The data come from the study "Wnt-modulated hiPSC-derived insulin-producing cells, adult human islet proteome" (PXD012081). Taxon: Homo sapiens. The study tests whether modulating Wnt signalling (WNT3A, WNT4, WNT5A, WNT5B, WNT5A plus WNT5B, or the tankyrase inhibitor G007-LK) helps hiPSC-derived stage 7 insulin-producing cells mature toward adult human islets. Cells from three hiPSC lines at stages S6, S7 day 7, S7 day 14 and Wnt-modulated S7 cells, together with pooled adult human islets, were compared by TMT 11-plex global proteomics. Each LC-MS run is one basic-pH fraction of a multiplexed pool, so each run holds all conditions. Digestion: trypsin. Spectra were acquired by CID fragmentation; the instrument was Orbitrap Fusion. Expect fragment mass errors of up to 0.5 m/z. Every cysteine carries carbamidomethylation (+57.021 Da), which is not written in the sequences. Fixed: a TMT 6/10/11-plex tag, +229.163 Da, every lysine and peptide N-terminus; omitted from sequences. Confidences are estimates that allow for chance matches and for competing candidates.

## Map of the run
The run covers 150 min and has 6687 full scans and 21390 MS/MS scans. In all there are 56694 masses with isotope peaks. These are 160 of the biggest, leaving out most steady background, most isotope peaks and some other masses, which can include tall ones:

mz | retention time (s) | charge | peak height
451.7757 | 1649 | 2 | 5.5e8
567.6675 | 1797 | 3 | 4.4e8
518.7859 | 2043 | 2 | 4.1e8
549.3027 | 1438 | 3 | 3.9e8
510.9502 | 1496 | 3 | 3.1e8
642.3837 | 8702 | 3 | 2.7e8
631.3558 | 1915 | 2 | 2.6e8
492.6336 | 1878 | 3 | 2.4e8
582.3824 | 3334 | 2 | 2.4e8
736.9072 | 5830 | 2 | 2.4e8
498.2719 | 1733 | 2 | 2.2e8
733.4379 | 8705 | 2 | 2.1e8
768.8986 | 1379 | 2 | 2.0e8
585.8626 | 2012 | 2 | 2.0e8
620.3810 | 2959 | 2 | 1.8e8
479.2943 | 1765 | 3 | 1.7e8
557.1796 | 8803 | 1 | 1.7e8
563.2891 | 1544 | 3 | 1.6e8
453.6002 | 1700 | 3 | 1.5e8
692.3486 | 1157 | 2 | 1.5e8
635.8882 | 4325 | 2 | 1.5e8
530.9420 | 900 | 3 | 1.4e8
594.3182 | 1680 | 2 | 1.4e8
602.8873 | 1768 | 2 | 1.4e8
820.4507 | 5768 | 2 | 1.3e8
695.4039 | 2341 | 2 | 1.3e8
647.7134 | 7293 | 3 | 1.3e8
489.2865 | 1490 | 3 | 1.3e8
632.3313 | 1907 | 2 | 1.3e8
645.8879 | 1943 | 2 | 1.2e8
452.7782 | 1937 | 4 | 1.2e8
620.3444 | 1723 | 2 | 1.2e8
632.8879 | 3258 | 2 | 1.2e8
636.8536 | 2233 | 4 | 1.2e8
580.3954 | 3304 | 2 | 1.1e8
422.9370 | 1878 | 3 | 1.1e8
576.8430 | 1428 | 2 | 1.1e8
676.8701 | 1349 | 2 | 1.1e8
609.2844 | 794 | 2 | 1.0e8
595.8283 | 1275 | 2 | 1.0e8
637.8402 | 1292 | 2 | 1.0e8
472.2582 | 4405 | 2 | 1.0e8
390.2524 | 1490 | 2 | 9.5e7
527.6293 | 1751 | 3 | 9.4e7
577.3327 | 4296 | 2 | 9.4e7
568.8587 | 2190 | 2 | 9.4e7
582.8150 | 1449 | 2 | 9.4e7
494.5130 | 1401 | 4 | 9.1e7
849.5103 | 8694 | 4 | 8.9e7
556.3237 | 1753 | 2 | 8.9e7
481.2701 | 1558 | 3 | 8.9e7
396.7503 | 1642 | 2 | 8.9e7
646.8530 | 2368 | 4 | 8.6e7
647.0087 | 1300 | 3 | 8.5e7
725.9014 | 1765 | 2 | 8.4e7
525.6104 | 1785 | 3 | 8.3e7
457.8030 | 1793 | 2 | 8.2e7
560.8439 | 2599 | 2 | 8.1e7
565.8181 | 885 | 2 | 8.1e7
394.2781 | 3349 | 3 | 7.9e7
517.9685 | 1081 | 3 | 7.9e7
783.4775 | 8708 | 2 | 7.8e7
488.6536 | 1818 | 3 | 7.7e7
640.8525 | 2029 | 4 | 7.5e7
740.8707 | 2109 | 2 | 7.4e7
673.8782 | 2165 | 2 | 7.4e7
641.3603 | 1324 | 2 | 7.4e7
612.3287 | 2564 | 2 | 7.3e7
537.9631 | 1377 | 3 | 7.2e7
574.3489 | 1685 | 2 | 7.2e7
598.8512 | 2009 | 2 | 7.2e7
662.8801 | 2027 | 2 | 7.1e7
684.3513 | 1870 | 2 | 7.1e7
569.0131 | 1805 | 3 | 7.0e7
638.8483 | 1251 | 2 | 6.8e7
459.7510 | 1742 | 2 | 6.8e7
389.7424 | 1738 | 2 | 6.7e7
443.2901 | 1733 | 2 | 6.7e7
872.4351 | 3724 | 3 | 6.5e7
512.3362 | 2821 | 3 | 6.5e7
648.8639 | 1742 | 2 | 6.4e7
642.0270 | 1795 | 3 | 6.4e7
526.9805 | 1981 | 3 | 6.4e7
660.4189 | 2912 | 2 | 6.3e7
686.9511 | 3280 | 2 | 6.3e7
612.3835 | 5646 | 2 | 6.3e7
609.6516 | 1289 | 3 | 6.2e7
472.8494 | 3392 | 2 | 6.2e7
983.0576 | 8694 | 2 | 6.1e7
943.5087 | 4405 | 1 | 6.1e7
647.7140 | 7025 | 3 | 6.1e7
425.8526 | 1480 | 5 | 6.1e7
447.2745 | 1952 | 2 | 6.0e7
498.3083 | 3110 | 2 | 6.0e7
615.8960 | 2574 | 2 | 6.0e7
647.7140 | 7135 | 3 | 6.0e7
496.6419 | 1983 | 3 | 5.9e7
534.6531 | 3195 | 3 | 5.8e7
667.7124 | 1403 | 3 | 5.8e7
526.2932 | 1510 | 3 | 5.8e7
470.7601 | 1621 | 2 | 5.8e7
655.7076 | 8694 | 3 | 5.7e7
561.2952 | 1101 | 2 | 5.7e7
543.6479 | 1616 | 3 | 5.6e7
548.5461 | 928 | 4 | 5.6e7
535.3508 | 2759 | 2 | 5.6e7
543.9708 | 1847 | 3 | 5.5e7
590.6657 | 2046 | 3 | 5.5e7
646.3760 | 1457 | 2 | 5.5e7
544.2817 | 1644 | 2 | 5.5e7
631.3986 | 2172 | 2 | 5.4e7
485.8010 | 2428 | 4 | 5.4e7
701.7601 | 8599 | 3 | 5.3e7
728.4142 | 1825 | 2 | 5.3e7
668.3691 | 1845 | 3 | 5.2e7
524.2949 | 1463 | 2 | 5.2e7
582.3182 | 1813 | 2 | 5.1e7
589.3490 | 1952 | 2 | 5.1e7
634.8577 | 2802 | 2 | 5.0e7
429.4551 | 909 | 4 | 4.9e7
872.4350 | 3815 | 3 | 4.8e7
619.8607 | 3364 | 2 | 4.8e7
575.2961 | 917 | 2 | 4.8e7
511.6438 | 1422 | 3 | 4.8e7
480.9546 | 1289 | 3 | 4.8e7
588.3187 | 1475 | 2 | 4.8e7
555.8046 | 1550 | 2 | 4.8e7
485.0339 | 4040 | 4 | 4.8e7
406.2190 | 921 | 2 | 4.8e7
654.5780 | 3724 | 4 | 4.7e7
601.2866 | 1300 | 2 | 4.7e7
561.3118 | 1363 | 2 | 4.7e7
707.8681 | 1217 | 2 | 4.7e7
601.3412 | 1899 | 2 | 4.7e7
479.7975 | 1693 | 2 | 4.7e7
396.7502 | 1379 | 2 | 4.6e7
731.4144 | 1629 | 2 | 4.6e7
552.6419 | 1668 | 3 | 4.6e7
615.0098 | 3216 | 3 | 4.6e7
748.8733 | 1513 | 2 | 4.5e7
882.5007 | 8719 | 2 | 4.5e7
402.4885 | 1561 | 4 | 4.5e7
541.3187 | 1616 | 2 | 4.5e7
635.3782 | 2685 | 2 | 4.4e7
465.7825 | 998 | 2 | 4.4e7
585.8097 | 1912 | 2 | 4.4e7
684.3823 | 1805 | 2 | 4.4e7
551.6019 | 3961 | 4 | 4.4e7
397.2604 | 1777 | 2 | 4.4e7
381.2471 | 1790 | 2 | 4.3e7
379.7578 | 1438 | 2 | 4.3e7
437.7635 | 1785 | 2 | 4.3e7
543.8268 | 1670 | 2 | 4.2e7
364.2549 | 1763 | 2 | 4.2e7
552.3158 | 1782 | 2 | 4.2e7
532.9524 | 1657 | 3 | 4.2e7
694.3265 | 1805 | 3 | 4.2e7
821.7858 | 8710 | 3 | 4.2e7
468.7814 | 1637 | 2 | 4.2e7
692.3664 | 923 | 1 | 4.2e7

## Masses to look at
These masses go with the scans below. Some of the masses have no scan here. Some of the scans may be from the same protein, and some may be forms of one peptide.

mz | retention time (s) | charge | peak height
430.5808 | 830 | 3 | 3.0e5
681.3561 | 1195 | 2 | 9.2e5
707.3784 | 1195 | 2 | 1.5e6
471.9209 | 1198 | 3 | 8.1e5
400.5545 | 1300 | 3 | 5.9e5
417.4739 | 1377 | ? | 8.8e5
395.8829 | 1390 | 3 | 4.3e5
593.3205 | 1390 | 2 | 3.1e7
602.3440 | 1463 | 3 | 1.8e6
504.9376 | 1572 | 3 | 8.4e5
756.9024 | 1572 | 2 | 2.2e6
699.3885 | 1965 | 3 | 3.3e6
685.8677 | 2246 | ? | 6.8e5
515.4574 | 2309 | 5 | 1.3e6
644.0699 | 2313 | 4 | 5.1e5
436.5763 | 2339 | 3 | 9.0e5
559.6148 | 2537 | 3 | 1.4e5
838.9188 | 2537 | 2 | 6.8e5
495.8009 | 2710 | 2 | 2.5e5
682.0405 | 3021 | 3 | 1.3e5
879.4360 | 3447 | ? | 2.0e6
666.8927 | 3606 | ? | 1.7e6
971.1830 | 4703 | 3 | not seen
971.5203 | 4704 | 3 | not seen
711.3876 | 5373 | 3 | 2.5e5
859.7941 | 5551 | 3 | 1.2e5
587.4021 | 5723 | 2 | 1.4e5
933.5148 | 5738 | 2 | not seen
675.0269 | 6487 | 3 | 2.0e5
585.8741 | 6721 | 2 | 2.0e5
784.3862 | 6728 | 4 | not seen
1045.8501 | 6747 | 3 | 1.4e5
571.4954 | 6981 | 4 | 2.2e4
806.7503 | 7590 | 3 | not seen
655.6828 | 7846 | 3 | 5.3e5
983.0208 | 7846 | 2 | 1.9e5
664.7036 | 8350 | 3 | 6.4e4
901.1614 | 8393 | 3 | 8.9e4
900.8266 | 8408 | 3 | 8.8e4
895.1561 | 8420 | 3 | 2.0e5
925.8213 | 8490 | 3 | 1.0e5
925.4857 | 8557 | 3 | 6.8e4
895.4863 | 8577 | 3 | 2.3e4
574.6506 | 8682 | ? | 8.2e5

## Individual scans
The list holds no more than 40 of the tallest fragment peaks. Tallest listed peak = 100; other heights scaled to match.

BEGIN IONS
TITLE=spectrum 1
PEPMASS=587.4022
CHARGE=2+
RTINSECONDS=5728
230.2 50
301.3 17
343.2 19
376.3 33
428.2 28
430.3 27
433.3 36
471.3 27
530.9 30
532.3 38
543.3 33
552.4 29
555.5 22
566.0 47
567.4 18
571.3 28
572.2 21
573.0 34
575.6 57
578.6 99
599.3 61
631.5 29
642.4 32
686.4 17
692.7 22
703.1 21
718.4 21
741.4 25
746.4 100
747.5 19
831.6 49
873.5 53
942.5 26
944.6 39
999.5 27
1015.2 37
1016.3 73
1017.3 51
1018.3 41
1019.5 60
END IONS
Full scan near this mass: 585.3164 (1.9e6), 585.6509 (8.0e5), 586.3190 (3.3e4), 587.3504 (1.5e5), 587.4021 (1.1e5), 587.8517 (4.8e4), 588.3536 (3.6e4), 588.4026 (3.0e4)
Assignment: LSLVVGK [99%]
Protein: Protein DOP1B (DOP1B, Q9Y3R5)
Matched peaks:
b1: 343.2
y1: 376.3
b2: 430.3
y2: 433.3
y3: 532.3
b3: 543.3
parent-H2O++: 578.6
y4: 631.5
b4: 642.4
b5: 741.4
y6: 831.6

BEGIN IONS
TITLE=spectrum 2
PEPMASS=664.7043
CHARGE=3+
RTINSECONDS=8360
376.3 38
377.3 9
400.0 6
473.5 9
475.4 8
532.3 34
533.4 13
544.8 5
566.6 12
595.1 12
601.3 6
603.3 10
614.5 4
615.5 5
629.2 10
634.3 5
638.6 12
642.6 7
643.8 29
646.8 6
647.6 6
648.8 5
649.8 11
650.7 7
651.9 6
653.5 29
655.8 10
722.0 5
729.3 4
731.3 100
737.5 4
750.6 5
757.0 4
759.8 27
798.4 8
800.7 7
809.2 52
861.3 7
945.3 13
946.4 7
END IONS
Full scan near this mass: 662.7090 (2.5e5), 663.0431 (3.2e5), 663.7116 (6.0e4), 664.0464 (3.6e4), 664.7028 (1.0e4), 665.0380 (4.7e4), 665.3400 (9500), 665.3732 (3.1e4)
Assignment: GTPEIAFWGSNAGVK [99%]
Protein: PH and SEC7 domain-containing protein 3 (PSD3, Q9NYI0)
Matched peaks:
y1: 376.3
y1 iso1: 377.3
b7++: 473.5
y2: 475.4
y3: 532.3
y3 iso1: 533.4
b8++: 566.6
b9++: 595.1
y4: 603.3
b10-H2O++: 629.2
b10++: 638.6
b12++: 731.3
b13++: 759.8
b6: 798.4
b14++: 809.2
b7: 945.3
b7 iso1: 946.4

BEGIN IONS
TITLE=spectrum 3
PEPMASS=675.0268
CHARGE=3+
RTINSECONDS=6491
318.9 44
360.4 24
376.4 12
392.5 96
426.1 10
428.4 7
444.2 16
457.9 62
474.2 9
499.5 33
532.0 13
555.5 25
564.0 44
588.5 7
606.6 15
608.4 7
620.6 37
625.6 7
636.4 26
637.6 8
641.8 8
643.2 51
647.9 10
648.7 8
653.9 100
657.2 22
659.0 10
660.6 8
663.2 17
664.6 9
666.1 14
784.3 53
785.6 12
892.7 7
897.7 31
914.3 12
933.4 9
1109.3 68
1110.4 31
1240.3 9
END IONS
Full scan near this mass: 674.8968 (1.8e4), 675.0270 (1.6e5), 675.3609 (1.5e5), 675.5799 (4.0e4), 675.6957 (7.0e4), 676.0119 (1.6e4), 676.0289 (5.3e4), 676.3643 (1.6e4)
Assignment: VVAHMM[Oxidation]PDLPNVGLER [80%] / VVAHM[Oxidation]MPDLPNVGLER [5%]
Protein: Elongator complex protein 3 (ELP3, Q9H9T3)
Matched peaks under the best match:
b4++: 318.9
b2: 428.4
b6++: 457.9
y4: 474.2
b3: 499.5
y10++: 555.5
b8++: 564.0
a4: 608.4
b9++: 620.6
b4: 636.4
b4 iso1: 637.6
y7: 784.3
y8: 897.7
b6: 914.3
y10: 1109.3
y10 iso1: 1110.4

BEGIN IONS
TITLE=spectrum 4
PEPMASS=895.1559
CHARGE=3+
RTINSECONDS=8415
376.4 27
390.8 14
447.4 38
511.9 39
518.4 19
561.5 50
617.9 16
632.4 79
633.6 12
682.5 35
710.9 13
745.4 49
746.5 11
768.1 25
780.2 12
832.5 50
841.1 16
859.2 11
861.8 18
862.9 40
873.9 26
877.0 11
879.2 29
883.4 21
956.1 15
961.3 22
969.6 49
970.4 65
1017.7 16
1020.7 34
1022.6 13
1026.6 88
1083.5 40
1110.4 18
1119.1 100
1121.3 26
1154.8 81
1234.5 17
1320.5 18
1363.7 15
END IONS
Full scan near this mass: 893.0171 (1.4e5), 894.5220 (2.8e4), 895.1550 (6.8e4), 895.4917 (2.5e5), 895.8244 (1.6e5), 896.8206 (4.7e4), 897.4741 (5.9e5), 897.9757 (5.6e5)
Assignment: LGEHNIEVLEGNEQFINAAK [99%]
Protein: Serine protease 1 (PRSS1, P07477) (or a close relative)
Matched peaks:
y1: 376.4
b5++: 390.8
y2: 447.4
b7++: 511.9
y3: 518.4
b8++: 561.5
b9++: 617.9
y4: 632.4
y4 iso1: 633.6
b10++: 682.5
b11++: 710.9
y5: 745.4
y5 iso1: 746.5
b12++: 768.1
b13++: 832.5
b15-H2O++: 961.3
b15++: 970.4
b16-H2O++: 1017.7
y7: 1020.7
b7: 1022.6
b16++: 1026.6
b17++: 1083.5
b18++: 1119.1
b19++: 1154.8
b10: 1363.7

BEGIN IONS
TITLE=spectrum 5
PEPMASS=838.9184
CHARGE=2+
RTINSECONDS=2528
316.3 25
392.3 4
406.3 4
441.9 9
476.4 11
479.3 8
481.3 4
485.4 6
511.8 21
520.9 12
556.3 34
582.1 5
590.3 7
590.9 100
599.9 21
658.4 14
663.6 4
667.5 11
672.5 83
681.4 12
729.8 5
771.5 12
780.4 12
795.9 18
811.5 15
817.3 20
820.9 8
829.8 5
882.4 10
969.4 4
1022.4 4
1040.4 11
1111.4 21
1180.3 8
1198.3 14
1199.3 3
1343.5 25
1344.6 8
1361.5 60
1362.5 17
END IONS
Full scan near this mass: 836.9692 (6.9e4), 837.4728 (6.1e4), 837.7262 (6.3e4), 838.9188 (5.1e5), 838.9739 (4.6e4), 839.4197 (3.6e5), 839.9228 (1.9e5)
Assignment: NHCGIASAASYPTV [99%]
Protein: Procathepsin L (CTSL, P07711)
Matched peaks:
b8++: 520.9
b9++: 556.3
b10++: 599.9
y13-H2O++: 658.4
y13++: 667.5
b11++: 681.4
b12++: 729.8
b13++: 780.4
parent-H2O++: 829.8
b6: 882.4
b7: 969.4
b8-H2O: 1022.4
b8: 1040.4
b9: 1111.4
b11-H2O: 1343.5
b11-H2O iso1: 1344.6
b11: 1361.5
b11 iso1: 1362.5

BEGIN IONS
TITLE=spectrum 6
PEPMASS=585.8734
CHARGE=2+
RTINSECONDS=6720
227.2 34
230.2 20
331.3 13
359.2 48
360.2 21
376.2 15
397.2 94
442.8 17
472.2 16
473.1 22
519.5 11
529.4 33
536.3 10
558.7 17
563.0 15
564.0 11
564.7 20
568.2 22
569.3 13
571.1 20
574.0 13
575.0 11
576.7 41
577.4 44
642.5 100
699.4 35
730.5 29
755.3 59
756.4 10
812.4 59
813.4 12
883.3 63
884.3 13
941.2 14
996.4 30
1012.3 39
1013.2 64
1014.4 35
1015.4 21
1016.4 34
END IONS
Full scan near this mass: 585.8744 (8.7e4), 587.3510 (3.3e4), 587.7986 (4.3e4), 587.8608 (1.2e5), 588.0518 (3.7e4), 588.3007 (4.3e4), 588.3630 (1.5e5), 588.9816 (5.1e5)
Assignment: ELGLLQLR [99%]
Protein: Tetratricopeptide repeat protein 39B (TTC39B, Q5VTQ0)
Matched peaks:
a1: 331.3
b1: 359.2
b2: 472.2
y4: 529.4
parent-H2O++: 576.7
y5: 642.5
y6: 699.4
b5: 755.3
b5 iso1: 756.4
y7: 812.4
y7 iso1: 813.4
b6: 883.3
b6 iso1: 884.3
b7: 996.4

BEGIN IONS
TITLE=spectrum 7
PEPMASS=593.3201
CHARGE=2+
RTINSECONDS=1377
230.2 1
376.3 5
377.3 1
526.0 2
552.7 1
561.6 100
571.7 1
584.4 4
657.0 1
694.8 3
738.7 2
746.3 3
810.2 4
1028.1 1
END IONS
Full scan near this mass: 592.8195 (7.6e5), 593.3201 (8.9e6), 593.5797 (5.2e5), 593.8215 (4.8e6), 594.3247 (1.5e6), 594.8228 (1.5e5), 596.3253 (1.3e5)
Assignment: FAIVM[Oxidation]M[Oxidation]GR [90%]
Protein: Ubiquitin carboxyl-terminal hydrolase 7 (USP7, Q93009)
Matched peaks:
b3: 561.6
parent-H2O++: 584.4
y6: 738.7

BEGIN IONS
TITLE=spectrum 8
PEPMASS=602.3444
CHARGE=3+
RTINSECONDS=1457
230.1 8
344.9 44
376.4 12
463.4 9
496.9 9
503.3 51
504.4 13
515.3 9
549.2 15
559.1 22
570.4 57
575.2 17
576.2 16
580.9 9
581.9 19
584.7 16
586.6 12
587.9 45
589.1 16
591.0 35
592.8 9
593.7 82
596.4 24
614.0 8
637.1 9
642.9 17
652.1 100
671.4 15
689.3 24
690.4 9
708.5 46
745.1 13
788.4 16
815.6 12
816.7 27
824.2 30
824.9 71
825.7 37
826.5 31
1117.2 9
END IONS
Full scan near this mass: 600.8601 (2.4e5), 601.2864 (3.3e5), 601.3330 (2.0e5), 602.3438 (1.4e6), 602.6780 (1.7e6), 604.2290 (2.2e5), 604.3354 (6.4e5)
Assignment: SADVSPTTEGVKR [90%]
Protein: Tripartite motif-containing protein 2 (TRIM2, Q9C040)
Matched peaks:
y4++: 344.9
b3: 503.3
b3 iso1: 504.4
y2-NH3: 515.3
y8++ or b9++: 559.1
b10++: 587.9
parent-H2O+++: 596.4
y10-H2O++: 642.9
y10++: 652.1
b5-H2O or y4-NH3: 671.4
b5: 689.3
b5 iso1: 690.4
y12++: 745.1

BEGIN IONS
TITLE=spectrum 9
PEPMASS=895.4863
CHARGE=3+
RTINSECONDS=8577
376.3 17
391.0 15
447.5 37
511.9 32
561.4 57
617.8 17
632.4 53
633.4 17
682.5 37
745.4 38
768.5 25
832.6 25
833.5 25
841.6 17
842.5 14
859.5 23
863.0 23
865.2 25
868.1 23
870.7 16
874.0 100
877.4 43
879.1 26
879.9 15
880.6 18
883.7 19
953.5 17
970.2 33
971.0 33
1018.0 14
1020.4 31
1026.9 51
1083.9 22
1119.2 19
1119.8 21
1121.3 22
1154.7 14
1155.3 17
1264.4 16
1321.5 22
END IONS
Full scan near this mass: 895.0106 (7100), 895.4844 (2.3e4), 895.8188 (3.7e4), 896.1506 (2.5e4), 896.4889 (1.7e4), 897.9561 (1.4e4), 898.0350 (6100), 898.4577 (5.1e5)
Assignment: LGEHNIEVLEGNEQFINAAK via the M+1 peak [70%] / LGEHNIEVLEGN[Deamidated]EQFINAAK [20%]
Protein: Serine protease 1 (PRSS1, P07477) (or a close relative)
Matched peaks under the best match:
y1: 376.3
b5++: 391.0
y2 or b6++: 447.5
b7++: 511.9
b8++: 561.4
b9++: 617.8
y4: 632.4
y4 iso1: 633.4
b10++: 682.5
y5: 745.4
b13++: 832.6
b15++: 970.2
b16-NH3++ or b16-H2O++: 1018.0
y7: 1020.4
b16++: 1026.9
b17++: 1083.9
b18++: 1119.2
b19++: 1154.7

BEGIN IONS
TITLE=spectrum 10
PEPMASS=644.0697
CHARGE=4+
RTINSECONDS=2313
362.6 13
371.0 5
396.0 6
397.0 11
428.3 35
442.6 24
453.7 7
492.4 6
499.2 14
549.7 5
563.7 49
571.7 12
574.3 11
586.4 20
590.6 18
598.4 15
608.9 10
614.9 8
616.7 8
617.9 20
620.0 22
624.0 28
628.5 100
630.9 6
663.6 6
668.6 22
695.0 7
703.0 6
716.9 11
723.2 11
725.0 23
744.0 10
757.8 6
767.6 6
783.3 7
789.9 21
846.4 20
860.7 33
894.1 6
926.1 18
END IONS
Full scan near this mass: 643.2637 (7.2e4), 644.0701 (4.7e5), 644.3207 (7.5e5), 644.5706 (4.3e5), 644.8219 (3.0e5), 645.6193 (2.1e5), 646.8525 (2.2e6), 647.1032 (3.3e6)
Assignment: DAGLHCLELGHTGEAGPHAM[Oxidation]VR [99%]
Protein: Phosphoribosylformylglycinamidine synthase (PFAS, O15067)
Matched peaks:
b5++: 362.6
b6++: 442.6
b8++: 563.7
y11++: 571.7
b14+++: 574.3
b4: 586.4
y17+++: 617.9
b9++: 620.0
y12-H2O++: 630.9
y13++: 668.6
b11++: 716.9
b5: 723.2
y14++: 725.0
y21+++: 744.0
y7: 783.3
y16++: 846.4
b14++: 860.7
y17++: 926.1

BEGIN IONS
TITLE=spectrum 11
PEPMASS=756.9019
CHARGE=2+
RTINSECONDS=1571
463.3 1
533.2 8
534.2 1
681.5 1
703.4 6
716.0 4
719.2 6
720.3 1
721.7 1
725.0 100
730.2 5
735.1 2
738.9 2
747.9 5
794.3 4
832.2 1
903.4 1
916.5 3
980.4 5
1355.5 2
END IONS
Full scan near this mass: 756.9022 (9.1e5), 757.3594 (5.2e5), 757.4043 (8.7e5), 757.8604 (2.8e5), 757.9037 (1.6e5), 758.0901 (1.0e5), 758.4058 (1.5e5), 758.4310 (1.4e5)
Assignment: STDADLAM[Oxidation]SK [99%]
Protein: Bridging integrator 3 (BIN3, Q9NQY0)
Matched peaks:
y2: 463.3
b3: 533.2
b3 iso1: 534.2
y4: 681.5
b5: 719.2
b5 iso1: 720.3
parent-H2O++: 747.9
y5: 794.3
b7: 903.4
y7: 980.4

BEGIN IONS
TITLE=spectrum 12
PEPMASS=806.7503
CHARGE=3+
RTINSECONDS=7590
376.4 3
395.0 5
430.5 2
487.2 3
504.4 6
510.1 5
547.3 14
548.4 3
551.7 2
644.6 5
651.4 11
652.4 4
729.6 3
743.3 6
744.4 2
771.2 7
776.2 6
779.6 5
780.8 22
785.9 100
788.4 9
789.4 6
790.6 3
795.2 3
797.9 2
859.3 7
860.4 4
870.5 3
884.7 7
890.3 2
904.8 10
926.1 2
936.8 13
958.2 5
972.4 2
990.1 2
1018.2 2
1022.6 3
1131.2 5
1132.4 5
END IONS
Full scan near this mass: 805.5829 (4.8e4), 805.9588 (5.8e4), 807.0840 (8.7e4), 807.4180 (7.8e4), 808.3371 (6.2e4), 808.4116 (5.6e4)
Assignment: DSDPVM[Oxidation]AGIGEEIAHFQK [99%]
Protein: Nuclear pore complex protein Nup214 (NUP214, P35658)
Matched peaks:
y1: 376.4
y4++: 395.0
y2: 504.4
b3: 547.3
b3 iso1: 548.4
y3: 651.4
y3 iso1: 652.4
y11++: 729.6
b5: 743.3
b5 iso1: 744.4
b13++: 780.8
y4: 788.4
b15++: 884.7
y15++: 936.8
b16++: 958.2

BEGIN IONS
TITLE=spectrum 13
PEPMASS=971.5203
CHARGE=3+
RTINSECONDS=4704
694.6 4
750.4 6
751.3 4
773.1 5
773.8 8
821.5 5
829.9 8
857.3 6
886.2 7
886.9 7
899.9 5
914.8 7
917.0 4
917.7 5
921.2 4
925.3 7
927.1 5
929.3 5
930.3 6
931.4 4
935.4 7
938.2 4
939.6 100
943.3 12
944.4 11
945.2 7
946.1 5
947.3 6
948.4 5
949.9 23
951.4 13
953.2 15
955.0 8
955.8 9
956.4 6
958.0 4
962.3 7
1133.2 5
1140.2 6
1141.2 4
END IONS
Assignment: KLCQPQSTGSLLGDPAASSPPGER via the M+1 peak [50%]
Protein: RNA polymerase II elongation factor ELL (ELL, P55199), if the peptide is right
Matched peaks:
y10-NH3: 951.4

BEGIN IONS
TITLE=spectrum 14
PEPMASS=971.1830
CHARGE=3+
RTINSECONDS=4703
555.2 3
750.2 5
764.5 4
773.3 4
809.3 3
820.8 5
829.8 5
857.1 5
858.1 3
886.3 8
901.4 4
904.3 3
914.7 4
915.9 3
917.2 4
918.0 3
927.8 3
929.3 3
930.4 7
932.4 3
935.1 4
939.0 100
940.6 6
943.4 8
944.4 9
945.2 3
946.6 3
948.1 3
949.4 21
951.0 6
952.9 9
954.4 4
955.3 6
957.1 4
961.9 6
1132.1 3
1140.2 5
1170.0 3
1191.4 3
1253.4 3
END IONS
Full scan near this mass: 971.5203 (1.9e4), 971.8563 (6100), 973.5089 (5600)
Assignment: KLCQPQSTGSLLGDPAASSPPGER [60%]
Protein: RNA polymerase II elongation factor ELL (ELL, P55199), if the peptide is right
Matched peaks:
y5: 555.2
b12++: 886.3

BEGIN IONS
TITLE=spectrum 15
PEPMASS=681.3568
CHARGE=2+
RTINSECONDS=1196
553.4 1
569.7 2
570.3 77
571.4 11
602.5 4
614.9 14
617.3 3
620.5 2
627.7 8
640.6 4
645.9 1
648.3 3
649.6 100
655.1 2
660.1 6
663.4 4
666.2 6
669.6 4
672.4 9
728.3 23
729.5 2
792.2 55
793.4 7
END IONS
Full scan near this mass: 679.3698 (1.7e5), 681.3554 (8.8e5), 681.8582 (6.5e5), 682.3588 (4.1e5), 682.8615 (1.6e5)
Assignment: TM[Oxidation]AAGDPANLR [60%]
Protein: Protein DOP1B (DOP1B, Q9Y3R5), if the peptide is right
Matched peaks:
y5: 570.3
y5 iso1: 571.4
parent-H2O++: 672.4
b6: 792.2
b6 iso1: 793.4

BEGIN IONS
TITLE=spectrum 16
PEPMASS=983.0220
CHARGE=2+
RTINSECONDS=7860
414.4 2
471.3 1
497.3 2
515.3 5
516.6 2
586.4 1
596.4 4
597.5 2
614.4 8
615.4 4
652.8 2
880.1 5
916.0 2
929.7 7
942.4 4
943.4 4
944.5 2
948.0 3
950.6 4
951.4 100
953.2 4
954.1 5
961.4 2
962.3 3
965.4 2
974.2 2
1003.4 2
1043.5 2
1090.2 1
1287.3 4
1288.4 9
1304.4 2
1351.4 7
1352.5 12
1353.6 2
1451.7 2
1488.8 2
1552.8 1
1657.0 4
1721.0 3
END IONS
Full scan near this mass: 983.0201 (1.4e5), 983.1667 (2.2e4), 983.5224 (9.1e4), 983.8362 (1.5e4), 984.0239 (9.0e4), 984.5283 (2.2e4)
Assignment: ALTVPELTQQM[Oxidation]FDAR [90%]
Protein: Tubulin beta-6 chain (TUBB6, Q9BUF5)
Matched peaks:
b2: 414.4
b3-H2O: 497.3
b3: 515.3
b4-H2O: 596.4
b4-H2O iso1: 597.5
b4: 614.4
b4 iso1: 615.4

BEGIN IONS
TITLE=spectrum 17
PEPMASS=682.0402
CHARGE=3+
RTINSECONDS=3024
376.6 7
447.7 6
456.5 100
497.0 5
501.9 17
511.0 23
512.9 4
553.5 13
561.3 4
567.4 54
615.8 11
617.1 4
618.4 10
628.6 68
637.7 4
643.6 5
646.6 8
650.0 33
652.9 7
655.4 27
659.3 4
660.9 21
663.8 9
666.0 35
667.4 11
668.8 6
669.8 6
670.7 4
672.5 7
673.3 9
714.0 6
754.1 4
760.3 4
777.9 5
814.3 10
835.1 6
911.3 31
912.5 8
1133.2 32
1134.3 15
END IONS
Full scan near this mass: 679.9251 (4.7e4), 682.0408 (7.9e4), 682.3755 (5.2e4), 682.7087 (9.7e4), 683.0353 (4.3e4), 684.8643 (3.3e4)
Assignment: VGHSCSYLPPVGNAK [99%]
Protein: Rab9 effector protein with kelch motifs (RABEPK, Q7Z6M1)
Matched peaks:
y7++: 456.5
b7-H2O++: 501.9
b7++: 511.0
y8++: 512.9
y13+++: 553.5
y3: 561.3
b8++: 567.4
b9++: 615.8
y4: 618.4
y10++: 637.7
b10-H2O++: 655.4
b11++: 714.0
y6: 814.3
b14++: 835.1
y7: 911.3
y7 iso1: 912.5
b8: 1133.2
b8 iso1: 1134.3

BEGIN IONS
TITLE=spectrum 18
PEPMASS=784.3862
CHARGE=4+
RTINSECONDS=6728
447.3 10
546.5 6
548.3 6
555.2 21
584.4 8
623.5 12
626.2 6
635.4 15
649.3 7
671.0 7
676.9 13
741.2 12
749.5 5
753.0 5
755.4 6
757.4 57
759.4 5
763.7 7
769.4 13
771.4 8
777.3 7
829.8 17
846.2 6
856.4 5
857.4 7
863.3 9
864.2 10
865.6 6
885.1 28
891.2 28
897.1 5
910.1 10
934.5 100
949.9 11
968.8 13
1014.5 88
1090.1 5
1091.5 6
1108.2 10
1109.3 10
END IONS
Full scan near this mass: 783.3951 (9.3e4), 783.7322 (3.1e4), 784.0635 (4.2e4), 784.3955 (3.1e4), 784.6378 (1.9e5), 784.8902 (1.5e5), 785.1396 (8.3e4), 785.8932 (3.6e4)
Assignment: HVVFTAETHNFPTGVCPFSGATTGTGGR [99%]
Protein: Phosphoribosylformylglycinamidine synthase (PFAS, O15067)
Matched peaks:
y5: 447.3
y6: 548.3
y7: 649.3
y9-H2O: 759.4
y9: 777.3
y10-H2O: 846.2
b22+++: 863.3
y10: 864.2
b15++: 934.5
b16++: 1014.5
y12-NH3: 1091.5

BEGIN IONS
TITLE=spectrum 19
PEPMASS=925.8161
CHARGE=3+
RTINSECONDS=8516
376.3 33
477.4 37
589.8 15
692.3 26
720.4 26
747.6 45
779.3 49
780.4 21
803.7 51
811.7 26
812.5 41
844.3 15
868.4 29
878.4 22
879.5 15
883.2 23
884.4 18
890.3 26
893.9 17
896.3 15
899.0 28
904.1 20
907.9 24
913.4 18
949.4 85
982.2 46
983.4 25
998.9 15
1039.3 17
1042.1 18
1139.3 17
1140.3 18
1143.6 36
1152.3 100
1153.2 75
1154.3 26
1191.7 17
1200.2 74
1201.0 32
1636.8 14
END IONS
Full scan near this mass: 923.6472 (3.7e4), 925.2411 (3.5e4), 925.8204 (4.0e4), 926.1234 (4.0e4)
Assignment: NYGGVYVGLPSEAVN[Deamidated]M[Oxidation]VSSQTK [50%] / N[Deamidated]YGGVYVGLPSEAVNM[Oxidation]VSSQTK [20%] / NYGGVYVGLPSEAVNM[Oxidation]VSSQTK via the M+1 peak [5%]
Protein: Overexpressed in colon carcinoma 1 protein (OCC1, Q8TAD7), if the peptide is right
Matched peaks under the best match:
y1: 376.3
y2: 477.4
y4: 692.3
y11++ or b5: 720.4
y5: 779.3
y5 iso1: 780.4
y13++: 812.5
y6: 878.4
y6 iso1: 879.5
b6: 883.2
b16++: 949.4
b7: 982.2
b7 iso1: 983.4
b17++: 998.9
b8: 1039.3
y8: 1140.3
b21-H2O++: 1191.7
b21++: 1200.2

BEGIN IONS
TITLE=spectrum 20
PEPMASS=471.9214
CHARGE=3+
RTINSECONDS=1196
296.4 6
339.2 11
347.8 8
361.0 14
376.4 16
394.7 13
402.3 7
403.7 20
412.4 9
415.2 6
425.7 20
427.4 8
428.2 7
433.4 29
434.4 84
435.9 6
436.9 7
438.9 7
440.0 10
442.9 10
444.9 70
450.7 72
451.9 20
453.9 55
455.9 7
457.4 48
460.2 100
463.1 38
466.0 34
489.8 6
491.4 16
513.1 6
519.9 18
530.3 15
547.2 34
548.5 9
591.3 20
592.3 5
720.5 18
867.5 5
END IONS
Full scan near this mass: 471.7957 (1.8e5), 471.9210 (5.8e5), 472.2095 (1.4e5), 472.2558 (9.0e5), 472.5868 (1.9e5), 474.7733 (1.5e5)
Assignment: TLM[Oxidation]EM[Oxidation]NGK [99%]
Protein: Serine/threonine-protein phosphatase 2A 56 kDa regulatory subunit alpha isoform (PPP2R5A, Q15172)
Matched peaks:
y4++: 347.8
b4++: 361.0
y1: 376.4
y5++: 412.4
y2: 433.4
b5++: 434.4
parent-H2O+++: 466.0
b6++: 491.4
b7++: 519.9
y3-NH3: 530.3
y3: 547.2
b3: 591.3
b3 iso1: 592.3
b4: 720.5
b5: 867.5

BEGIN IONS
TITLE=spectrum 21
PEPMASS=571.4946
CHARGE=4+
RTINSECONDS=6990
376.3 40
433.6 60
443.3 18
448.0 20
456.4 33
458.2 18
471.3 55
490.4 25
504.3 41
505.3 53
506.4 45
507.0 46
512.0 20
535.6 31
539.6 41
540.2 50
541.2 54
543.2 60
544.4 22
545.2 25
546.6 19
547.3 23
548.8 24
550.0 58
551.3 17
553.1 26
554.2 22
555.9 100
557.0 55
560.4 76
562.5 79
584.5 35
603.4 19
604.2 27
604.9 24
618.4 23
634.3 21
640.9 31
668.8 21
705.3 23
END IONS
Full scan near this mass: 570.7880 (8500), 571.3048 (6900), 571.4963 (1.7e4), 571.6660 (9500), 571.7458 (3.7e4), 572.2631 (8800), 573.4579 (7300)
Assignment: none found

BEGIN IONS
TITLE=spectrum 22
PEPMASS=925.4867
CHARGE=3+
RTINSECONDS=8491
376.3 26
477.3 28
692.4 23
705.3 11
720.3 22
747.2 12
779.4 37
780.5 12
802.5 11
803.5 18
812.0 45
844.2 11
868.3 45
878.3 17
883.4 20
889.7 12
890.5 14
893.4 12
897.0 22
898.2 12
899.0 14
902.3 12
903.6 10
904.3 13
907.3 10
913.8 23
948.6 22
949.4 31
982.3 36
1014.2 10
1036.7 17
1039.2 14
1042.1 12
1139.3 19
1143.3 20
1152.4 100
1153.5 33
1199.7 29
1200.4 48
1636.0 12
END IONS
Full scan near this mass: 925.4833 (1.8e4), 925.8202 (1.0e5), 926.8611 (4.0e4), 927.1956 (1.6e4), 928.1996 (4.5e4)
Assignment: NYGGVYVGLPSEAVNM[Oxidation]VSSQTK [99%]
Protein: Overexpressed in colon carcinoma 1 protein (OCC1, Q8TAD7)
Matched peaks:
y1: 376.3
y2: 477.3
y4: 692.4
b5: 720.3
y5: 779.4
y5 iso1: 780.5
y13++: 812.0
y14++: 868.3
y6: 878.3
b6: 883.4
y15++: 897.0
b16++: 949.4
b7: 982.3
b18++: 1042.1
y8: 1139.3
b9: 1152.4
b9 iso1: 1153.5
b21++: 1200.4
b14: 1636.0

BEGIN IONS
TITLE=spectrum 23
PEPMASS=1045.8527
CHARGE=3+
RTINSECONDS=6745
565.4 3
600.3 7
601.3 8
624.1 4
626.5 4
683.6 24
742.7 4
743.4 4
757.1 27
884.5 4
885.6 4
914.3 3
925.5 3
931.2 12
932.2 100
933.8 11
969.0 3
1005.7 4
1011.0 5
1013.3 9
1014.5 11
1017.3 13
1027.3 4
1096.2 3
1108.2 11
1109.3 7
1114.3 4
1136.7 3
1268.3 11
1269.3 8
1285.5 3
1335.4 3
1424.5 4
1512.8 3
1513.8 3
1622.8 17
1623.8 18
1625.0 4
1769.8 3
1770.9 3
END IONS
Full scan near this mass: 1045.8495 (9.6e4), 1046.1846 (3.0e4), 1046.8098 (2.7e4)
Assignment: HVVFTAETHNFPTGVCPFSGATTGTGGR via the M+1 peak [90%]
Protein: Phosphoribosylformylglycinamidine synthase (PFAS, O15067)
Matched peaks:
b11++: 757.1
b15++: 933.8
b7: 1013.3
b16++: 1014.5
b8-H2O: 1096.2
y12: 1108.2
y12 iso1: 1109.3
b8: 1114.3
y13: 1268.3
y13 iso1: 1269.3
y15: 1424.5

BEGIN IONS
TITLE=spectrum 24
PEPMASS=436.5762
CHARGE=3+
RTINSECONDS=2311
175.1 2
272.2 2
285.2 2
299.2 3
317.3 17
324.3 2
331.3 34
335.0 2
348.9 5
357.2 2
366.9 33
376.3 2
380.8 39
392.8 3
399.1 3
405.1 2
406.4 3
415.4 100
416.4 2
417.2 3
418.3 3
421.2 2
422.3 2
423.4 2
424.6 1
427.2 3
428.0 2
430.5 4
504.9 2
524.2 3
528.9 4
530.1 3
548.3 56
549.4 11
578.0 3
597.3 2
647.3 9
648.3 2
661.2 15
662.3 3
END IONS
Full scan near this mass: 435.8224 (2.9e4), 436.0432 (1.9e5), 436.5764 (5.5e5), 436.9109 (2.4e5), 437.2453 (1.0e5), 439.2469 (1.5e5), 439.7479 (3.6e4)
Assignment: FM[Oxidation]HVLYPR [99%]
Protein: Protein YIPF6 (YIPF6, Q96EC8)
Matched peaks:
y1: 175.1
y5++: 324.3
b3++: 331.3
b4++: 380.8
y6++: 392.8
y3-H2O: 417.2
b2: 524.2
y4: 548.3
y4 iso1: 549.4
y5: 647.3
y5 iso1: 648.3
b3: 661.2
b3 iso1: 662.3

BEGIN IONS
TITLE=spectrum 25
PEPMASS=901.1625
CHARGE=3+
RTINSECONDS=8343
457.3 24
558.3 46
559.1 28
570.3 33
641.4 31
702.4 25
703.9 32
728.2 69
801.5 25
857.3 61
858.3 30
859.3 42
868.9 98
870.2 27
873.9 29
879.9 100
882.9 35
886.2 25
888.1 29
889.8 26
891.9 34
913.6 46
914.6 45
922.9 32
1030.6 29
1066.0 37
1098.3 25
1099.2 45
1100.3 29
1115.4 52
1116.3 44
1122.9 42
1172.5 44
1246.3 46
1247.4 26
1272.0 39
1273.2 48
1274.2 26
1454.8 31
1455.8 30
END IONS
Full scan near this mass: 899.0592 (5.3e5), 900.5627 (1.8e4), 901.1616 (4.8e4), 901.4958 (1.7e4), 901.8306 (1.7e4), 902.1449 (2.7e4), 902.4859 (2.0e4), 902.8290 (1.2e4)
Assignment: QVLATDQNFPLEPIEDEKR via the M+1 peak [98%]
Protein: Nucleic acid dioxygenase ALKBH1 (ALKBH1, Q13686)
Matched peaks:
b2: 457.3
y7++: 558.3
b3: 570.3
b4: 641.4
y10++: 728.2
y11++: 801.5
b6: 857.3
b14-H2O++ or b14-NH3++: 889.8
y13++: 922.9
y15++: 1030.6
y16++: 1066.0
y7-NH3: 1098.3
y7: 1115.4
y7 iso1: 1116.3
y17++: 1122.9
y18++: 1172.5
b9: 1246.3
b9 iso1: 1247.4
y10: 1454.8
y10 iso1: 1455.8

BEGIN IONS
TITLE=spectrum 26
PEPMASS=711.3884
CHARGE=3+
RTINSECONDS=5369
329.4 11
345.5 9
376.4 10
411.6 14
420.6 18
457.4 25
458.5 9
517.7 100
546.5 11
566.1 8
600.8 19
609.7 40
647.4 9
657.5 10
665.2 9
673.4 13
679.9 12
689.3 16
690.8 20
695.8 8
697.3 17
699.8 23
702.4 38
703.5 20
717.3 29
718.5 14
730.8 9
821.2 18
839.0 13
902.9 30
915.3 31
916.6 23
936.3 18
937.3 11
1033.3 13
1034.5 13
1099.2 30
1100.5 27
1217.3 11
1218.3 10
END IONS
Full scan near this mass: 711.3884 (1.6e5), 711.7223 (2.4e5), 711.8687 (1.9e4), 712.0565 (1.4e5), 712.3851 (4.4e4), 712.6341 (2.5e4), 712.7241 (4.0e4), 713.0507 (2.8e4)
Assignment: LNPYPTPSPPHPLYPGR [99%]
Protein: Tight junction-associated protein 1 (TJAP1, Q5JTD0)
Matched peaks:
y9++: 517.7
y11++: 609.7
b10++: 647.4
y6: 702.4
y6 iso1: 703.5
b4: 717.3
b4 iso1: 718.5
y7-H2O or b13++: 821.2
b6: 915.3
y8: 936.3
y8 iso1: 937.3
y9: 1033.3
b8: 1099.2
y11: 1217.3
y11 iso1: 1218.3

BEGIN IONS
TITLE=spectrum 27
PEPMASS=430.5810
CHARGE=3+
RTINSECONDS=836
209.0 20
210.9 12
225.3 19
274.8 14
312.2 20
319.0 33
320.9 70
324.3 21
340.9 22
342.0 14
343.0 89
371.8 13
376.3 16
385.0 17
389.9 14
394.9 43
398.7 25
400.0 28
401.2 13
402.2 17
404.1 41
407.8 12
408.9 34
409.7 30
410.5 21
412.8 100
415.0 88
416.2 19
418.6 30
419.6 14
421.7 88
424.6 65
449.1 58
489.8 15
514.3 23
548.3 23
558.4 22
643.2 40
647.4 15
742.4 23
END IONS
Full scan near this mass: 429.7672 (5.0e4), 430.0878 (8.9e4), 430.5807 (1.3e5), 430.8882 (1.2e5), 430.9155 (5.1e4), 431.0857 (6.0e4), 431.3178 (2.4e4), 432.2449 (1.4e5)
Assignment: GNLEVVHHR [99%]
Protein: Elongator complex protein 1 (ELP1, O95163)
Matched peaks:
y3++: 225.3
y4++: 274.8
y2: 312.2
y5++: 324.3
b5++: 371.8
b6++: 421.7
parent-H2O+++: 424.6
y3: 449.1
b7++: 489.8
b3: 514.3
y4: 548.3
b8++: 558.4
b4: 643.2
y5: 647.4
b5: 742.4

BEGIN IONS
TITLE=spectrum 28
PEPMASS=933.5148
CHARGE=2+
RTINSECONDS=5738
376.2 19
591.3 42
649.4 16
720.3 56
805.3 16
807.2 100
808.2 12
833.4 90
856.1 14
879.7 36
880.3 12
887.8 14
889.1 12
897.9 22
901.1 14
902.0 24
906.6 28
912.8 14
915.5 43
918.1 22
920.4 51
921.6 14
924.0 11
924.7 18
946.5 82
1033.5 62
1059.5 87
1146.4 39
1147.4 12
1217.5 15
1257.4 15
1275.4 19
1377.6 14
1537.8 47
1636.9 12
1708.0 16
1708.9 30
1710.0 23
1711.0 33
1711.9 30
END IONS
Assignment: VCCALLISESQK [99%]
Protein: Zinc finger protein 346 (ZNF346, Q9UL40)
Matched peaks:
y1: 376.2
y3: 591.3
b3: 649.4
y4 or b4: 720.3
a5: 805.3
y5: 807.2
y5 iso1: 808.2
b5: 833.4
y6: 920.4
y6 iso1: 921.6
parent-H2O++: 924.7
b6: 946.5
y7: 1033.5
b7: 1059.5
y10: 1377.6
y11: 1537.8

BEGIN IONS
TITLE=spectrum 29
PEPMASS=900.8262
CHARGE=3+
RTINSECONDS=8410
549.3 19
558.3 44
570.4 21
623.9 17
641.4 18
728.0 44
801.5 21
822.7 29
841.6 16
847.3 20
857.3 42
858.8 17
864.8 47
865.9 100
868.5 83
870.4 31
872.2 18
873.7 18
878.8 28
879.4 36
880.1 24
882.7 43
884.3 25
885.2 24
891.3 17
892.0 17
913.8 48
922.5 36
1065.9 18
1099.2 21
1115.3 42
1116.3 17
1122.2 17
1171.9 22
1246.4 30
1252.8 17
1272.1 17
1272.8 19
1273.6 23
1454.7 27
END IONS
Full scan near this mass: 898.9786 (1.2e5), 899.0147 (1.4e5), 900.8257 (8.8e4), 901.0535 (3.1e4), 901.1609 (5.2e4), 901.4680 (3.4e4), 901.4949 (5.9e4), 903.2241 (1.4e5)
Assignment: QVLATDQNFPLEPIEDEKR [99%]
Protein: Nucleic acid dioxygenase ALKBH1 (ALKBH1, Q13686)
Matched peaks:
y7++: 558.3
b3: 570.4
b9++: 623.9
b4: 641.4
y10++: 728.0
y11++: 801.5
b13++: 841.6
b6: 857.3
y12++: 858.8
y13++: 922.5
y16++: 1065.9
y7: 1115.3
y7 iso1: 1116.3
y17++: 1122.2
y18++: 1171.9
b9: 1246.4
y10: 1454.7

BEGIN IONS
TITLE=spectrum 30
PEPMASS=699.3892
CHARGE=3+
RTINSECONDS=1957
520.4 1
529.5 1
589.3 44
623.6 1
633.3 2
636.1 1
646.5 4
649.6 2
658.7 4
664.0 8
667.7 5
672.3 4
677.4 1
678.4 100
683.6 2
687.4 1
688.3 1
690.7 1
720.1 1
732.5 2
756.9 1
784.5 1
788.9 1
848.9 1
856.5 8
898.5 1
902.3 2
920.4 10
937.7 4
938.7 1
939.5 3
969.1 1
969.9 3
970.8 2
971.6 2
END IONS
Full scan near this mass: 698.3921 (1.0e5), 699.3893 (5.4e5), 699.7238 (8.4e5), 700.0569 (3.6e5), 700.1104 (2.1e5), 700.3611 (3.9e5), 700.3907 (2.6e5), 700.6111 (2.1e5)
Assignment: AVEEM[Oxidation]N[Deamidated]GKEISGK [98%]
Protein: Polyadenylate-binding protein 4 (PABPC4, Q13310)
Matched peaks:
y7++: 589.3
y8++: 646.5
b6: 920.4

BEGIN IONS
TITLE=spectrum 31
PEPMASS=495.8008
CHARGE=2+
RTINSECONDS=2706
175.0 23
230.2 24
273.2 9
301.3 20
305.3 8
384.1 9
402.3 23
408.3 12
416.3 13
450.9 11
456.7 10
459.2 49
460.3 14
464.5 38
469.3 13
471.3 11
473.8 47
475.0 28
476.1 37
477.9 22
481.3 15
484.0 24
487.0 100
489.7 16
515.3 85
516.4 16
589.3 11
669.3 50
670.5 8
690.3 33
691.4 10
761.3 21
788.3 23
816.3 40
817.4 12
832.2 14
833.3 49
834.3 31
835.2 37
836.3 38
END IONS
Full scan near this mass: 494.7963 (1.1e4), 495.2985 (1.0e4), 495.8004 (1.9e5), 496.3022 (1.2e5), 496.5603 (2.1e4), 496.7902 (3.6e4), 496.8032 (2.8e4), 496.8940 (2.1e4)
Assignment: ATLPGFR [98%]
Protein: Beta-galactoside alpha-2,6-sialyltransferase 1 (ST6GAL1, P15907)
Matched peaks:
y1: 175.0
a1: 273.2
b1: 301.3
b2-H2O: 384.1
b2: 402.3
y4: 476.1
parent-H2O++: 487.0
b3: 515.3
b3 iso1: 516.4
y5: 589.3
b5: 669.3
b5 iso1: 670.5
y6: 690.3
y6 iso1: 691.4
b6: 816.3
b6 iso1: 817.4

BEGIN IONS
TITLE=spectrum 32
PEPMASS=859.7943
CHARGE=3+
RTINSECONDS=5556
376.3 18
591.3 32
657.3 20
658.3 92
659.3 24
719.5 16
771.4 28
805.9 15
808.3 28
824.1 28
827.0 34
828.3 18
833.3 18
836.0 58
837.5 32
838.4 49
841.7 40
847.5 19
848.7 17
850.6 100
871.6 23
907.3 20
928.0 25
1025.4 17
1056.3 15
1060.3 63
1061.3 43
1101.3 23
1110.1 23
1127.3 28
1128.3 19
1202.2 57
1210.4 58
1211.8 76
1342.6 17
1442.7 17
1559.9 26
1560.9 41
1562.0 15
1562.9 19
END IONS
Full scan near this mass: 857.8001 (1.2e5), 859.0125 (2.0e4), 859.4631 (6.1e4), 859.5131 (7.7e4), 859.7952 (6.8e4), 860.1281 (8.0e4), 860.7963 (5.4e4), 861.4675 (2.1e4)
Assignment: EQLNNQKVEEAIQQYER [99%]
Protein: Kinesin-like protein KIF20B (KIF20B, Q96Q89)
Matched peaks:
b7++: 657.3
b9++: 771.4
b10-H2O++: 827.0
b5: 828.3
b10++: 836.0
b11++: 871.6
y7: 907.3
b12++: 928.0
b14++: 1056.3
y16-H2O++: 1101.3
y16++: 1110.1
b16++: 1202.2

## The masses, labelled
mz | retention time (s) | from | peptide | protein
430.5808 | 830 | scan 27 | GNLEVVHHR | ELP1
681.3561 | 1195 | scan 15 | TM[Oxidation]AAGDPANLR (uncertain) | DOP1B, if the peptide is right
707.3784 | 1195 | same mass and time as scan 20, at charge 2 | TLM[Oxidation]EM[Oxidation]NGK | PPP2R5A
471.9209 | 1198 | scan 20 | TLM[Oxidation]EM[Oxidation]NGK | PPP2R5A
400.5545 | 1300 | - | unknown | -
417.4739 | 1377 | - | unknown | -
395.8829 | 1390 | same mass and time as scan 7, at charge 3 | FAIVM[Oxidation]M[Oxidation]GR | USP7
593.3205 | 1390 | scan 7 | FAIVM[Oxidation]M[Oxidation]GR | USP7
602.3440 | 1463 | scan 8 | SADVSPTTEGVKR | TRIM2
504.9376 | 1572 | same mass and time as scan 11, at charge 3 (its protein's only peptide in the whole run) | STDADLAM[Oxidation]SK | BIN3 (rests on one peptide)
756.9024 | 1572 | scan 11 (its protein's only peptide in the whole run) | STDADLAM[Oxidation]SK | BIN3 (rests on one peptide)
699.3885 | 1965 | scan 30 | AVEEM[Oxidation]N[Deamidated]GKEISGK | PABPC4
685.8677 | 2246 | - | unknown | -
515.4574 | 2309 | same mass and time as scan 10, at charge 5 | DAGLHCLELGHTGEAGPHAM[Oxidation]VR | PFAS
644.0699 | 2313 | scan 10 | DAGLHCLELGHTGEAGPHAM[Oxidation]VR | PFAS
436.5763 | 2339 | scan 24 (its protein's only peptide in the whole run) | FM[Oxidation]HVLYPR | YIPF6 (rests on one peptide)
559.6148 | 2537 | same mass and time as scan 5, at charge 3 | NHCGIASAASYPTV | CTSL
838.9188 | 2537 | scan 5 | NHCGIASAASYPTV | CTSL
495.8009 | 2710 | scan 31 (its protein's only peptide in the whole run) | ATLPGFR | ST6GAL1 (rests on one peptide)
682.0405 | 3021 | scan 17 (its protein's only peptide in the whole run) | VGHSCSYLPPVGNAK | RABEPK (rests on one peptide)
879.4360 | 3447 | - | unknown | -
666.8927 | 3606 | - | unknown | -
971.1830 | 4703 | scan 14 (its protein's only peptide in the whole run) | KLCQPQSTGSLLGDPAASSPPGER (uncertain) | ELL, if the peptide is right (rests on one peptide)
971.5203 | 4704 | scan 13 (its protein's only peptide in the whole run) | KLCQPQSTGSLLGDPAASSPPGER via the M+1 peak (only a guess) | ELL, if the peptide is right (rests on one peptide)
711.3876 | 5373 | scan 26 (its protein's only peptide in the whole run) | LNPYPTPSPPHPLYPGR | TJAP1 (rests on one peptide)
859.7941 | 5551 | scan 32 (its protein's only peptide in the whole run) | EQLNNQKVEEAIQQYER | KIF20B (rests on one peptide)
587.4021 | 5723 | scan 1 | LSLVVGK | DOP1B
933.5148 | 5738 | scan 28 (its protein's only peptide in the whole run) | VCCALLISESQK | ZNF346 (rests on one peptide)
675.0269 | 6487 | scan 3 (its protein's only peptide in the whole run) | VVAHMM[Oxidation]PDLPNVGLER (site uncertain) | ELP3 (rests on one peptide)
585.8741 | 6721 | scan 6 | ELGLLQLR | TTC39B
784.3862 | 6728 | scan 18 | HVVFTAETHNFPTGVCPFSGATTGTGGR | PFAS
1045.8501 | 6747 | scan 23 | HVVFTAETHNFPTGVCPFSGATTGTGGR via the M+1 peak | PFAS
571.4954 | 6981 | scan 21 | unknown | -
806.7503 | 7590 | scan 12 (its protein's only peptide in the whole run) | DSDPVM[Oxidation]AGIGEEIAHFQK | NUP214 (rests on one peptide)
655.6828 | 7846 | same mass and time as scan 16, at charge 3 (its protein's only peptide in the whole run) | ALTVPELTQQM[Oxidation]FDAR | TUBB6 (rests on one peptide)
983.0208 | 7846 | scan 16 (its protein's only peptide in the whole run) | ALTVPELTQQM[Oxidation]FDAR | TUBB6 (rests on one peptide)
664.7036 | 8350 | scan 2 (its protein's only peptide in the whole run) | GTPEIAFWGSNAGVK | PSD3 (rests on one peptide)
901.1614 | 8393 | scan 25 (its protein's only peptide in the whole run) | QVLATDQNFPLEPIEDEKR via the M+1 peak | ALKBH1 (rests on one peptide)
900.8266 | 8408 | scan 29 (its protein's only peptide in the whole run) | QVLATDQNFPLEPIEDEKR | ALKBH1 (rests on one peptide)
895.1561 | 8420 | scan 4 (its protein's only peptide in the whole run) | LGEHNIEVLEGNEQFINAAK | PRSS1 (or a close relative) (rests on one peptide)
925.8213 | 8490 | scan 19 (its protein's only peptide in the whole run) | NYGGVYVGLPSEAVN[Deamidated]M[Oxidation]VSSQTK (uncertain) | OCC1, if the peptide is right (rests on one peptide)
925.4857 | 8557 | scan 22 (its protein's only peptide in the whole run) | NYGGVYVGLPSEAVNM[Oxidation]VSSQTK | OCC1 (rests on one peptide)
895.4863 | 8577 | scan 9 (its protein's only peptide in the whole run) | LGEHNIEVLEGNEQFINAAK via the M+1 peak (uncertain) | PRSS1 (or a close relative) (rests on one peptide)
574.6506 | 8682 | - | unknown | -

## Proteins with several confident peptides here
- Scans 10, 18 and 23: 2 peptides of Phosphoribosylformylglycinamidine synthase (PFAS, O15067). These scans cover residues 303-330 and 970-991 of its 1338 residues.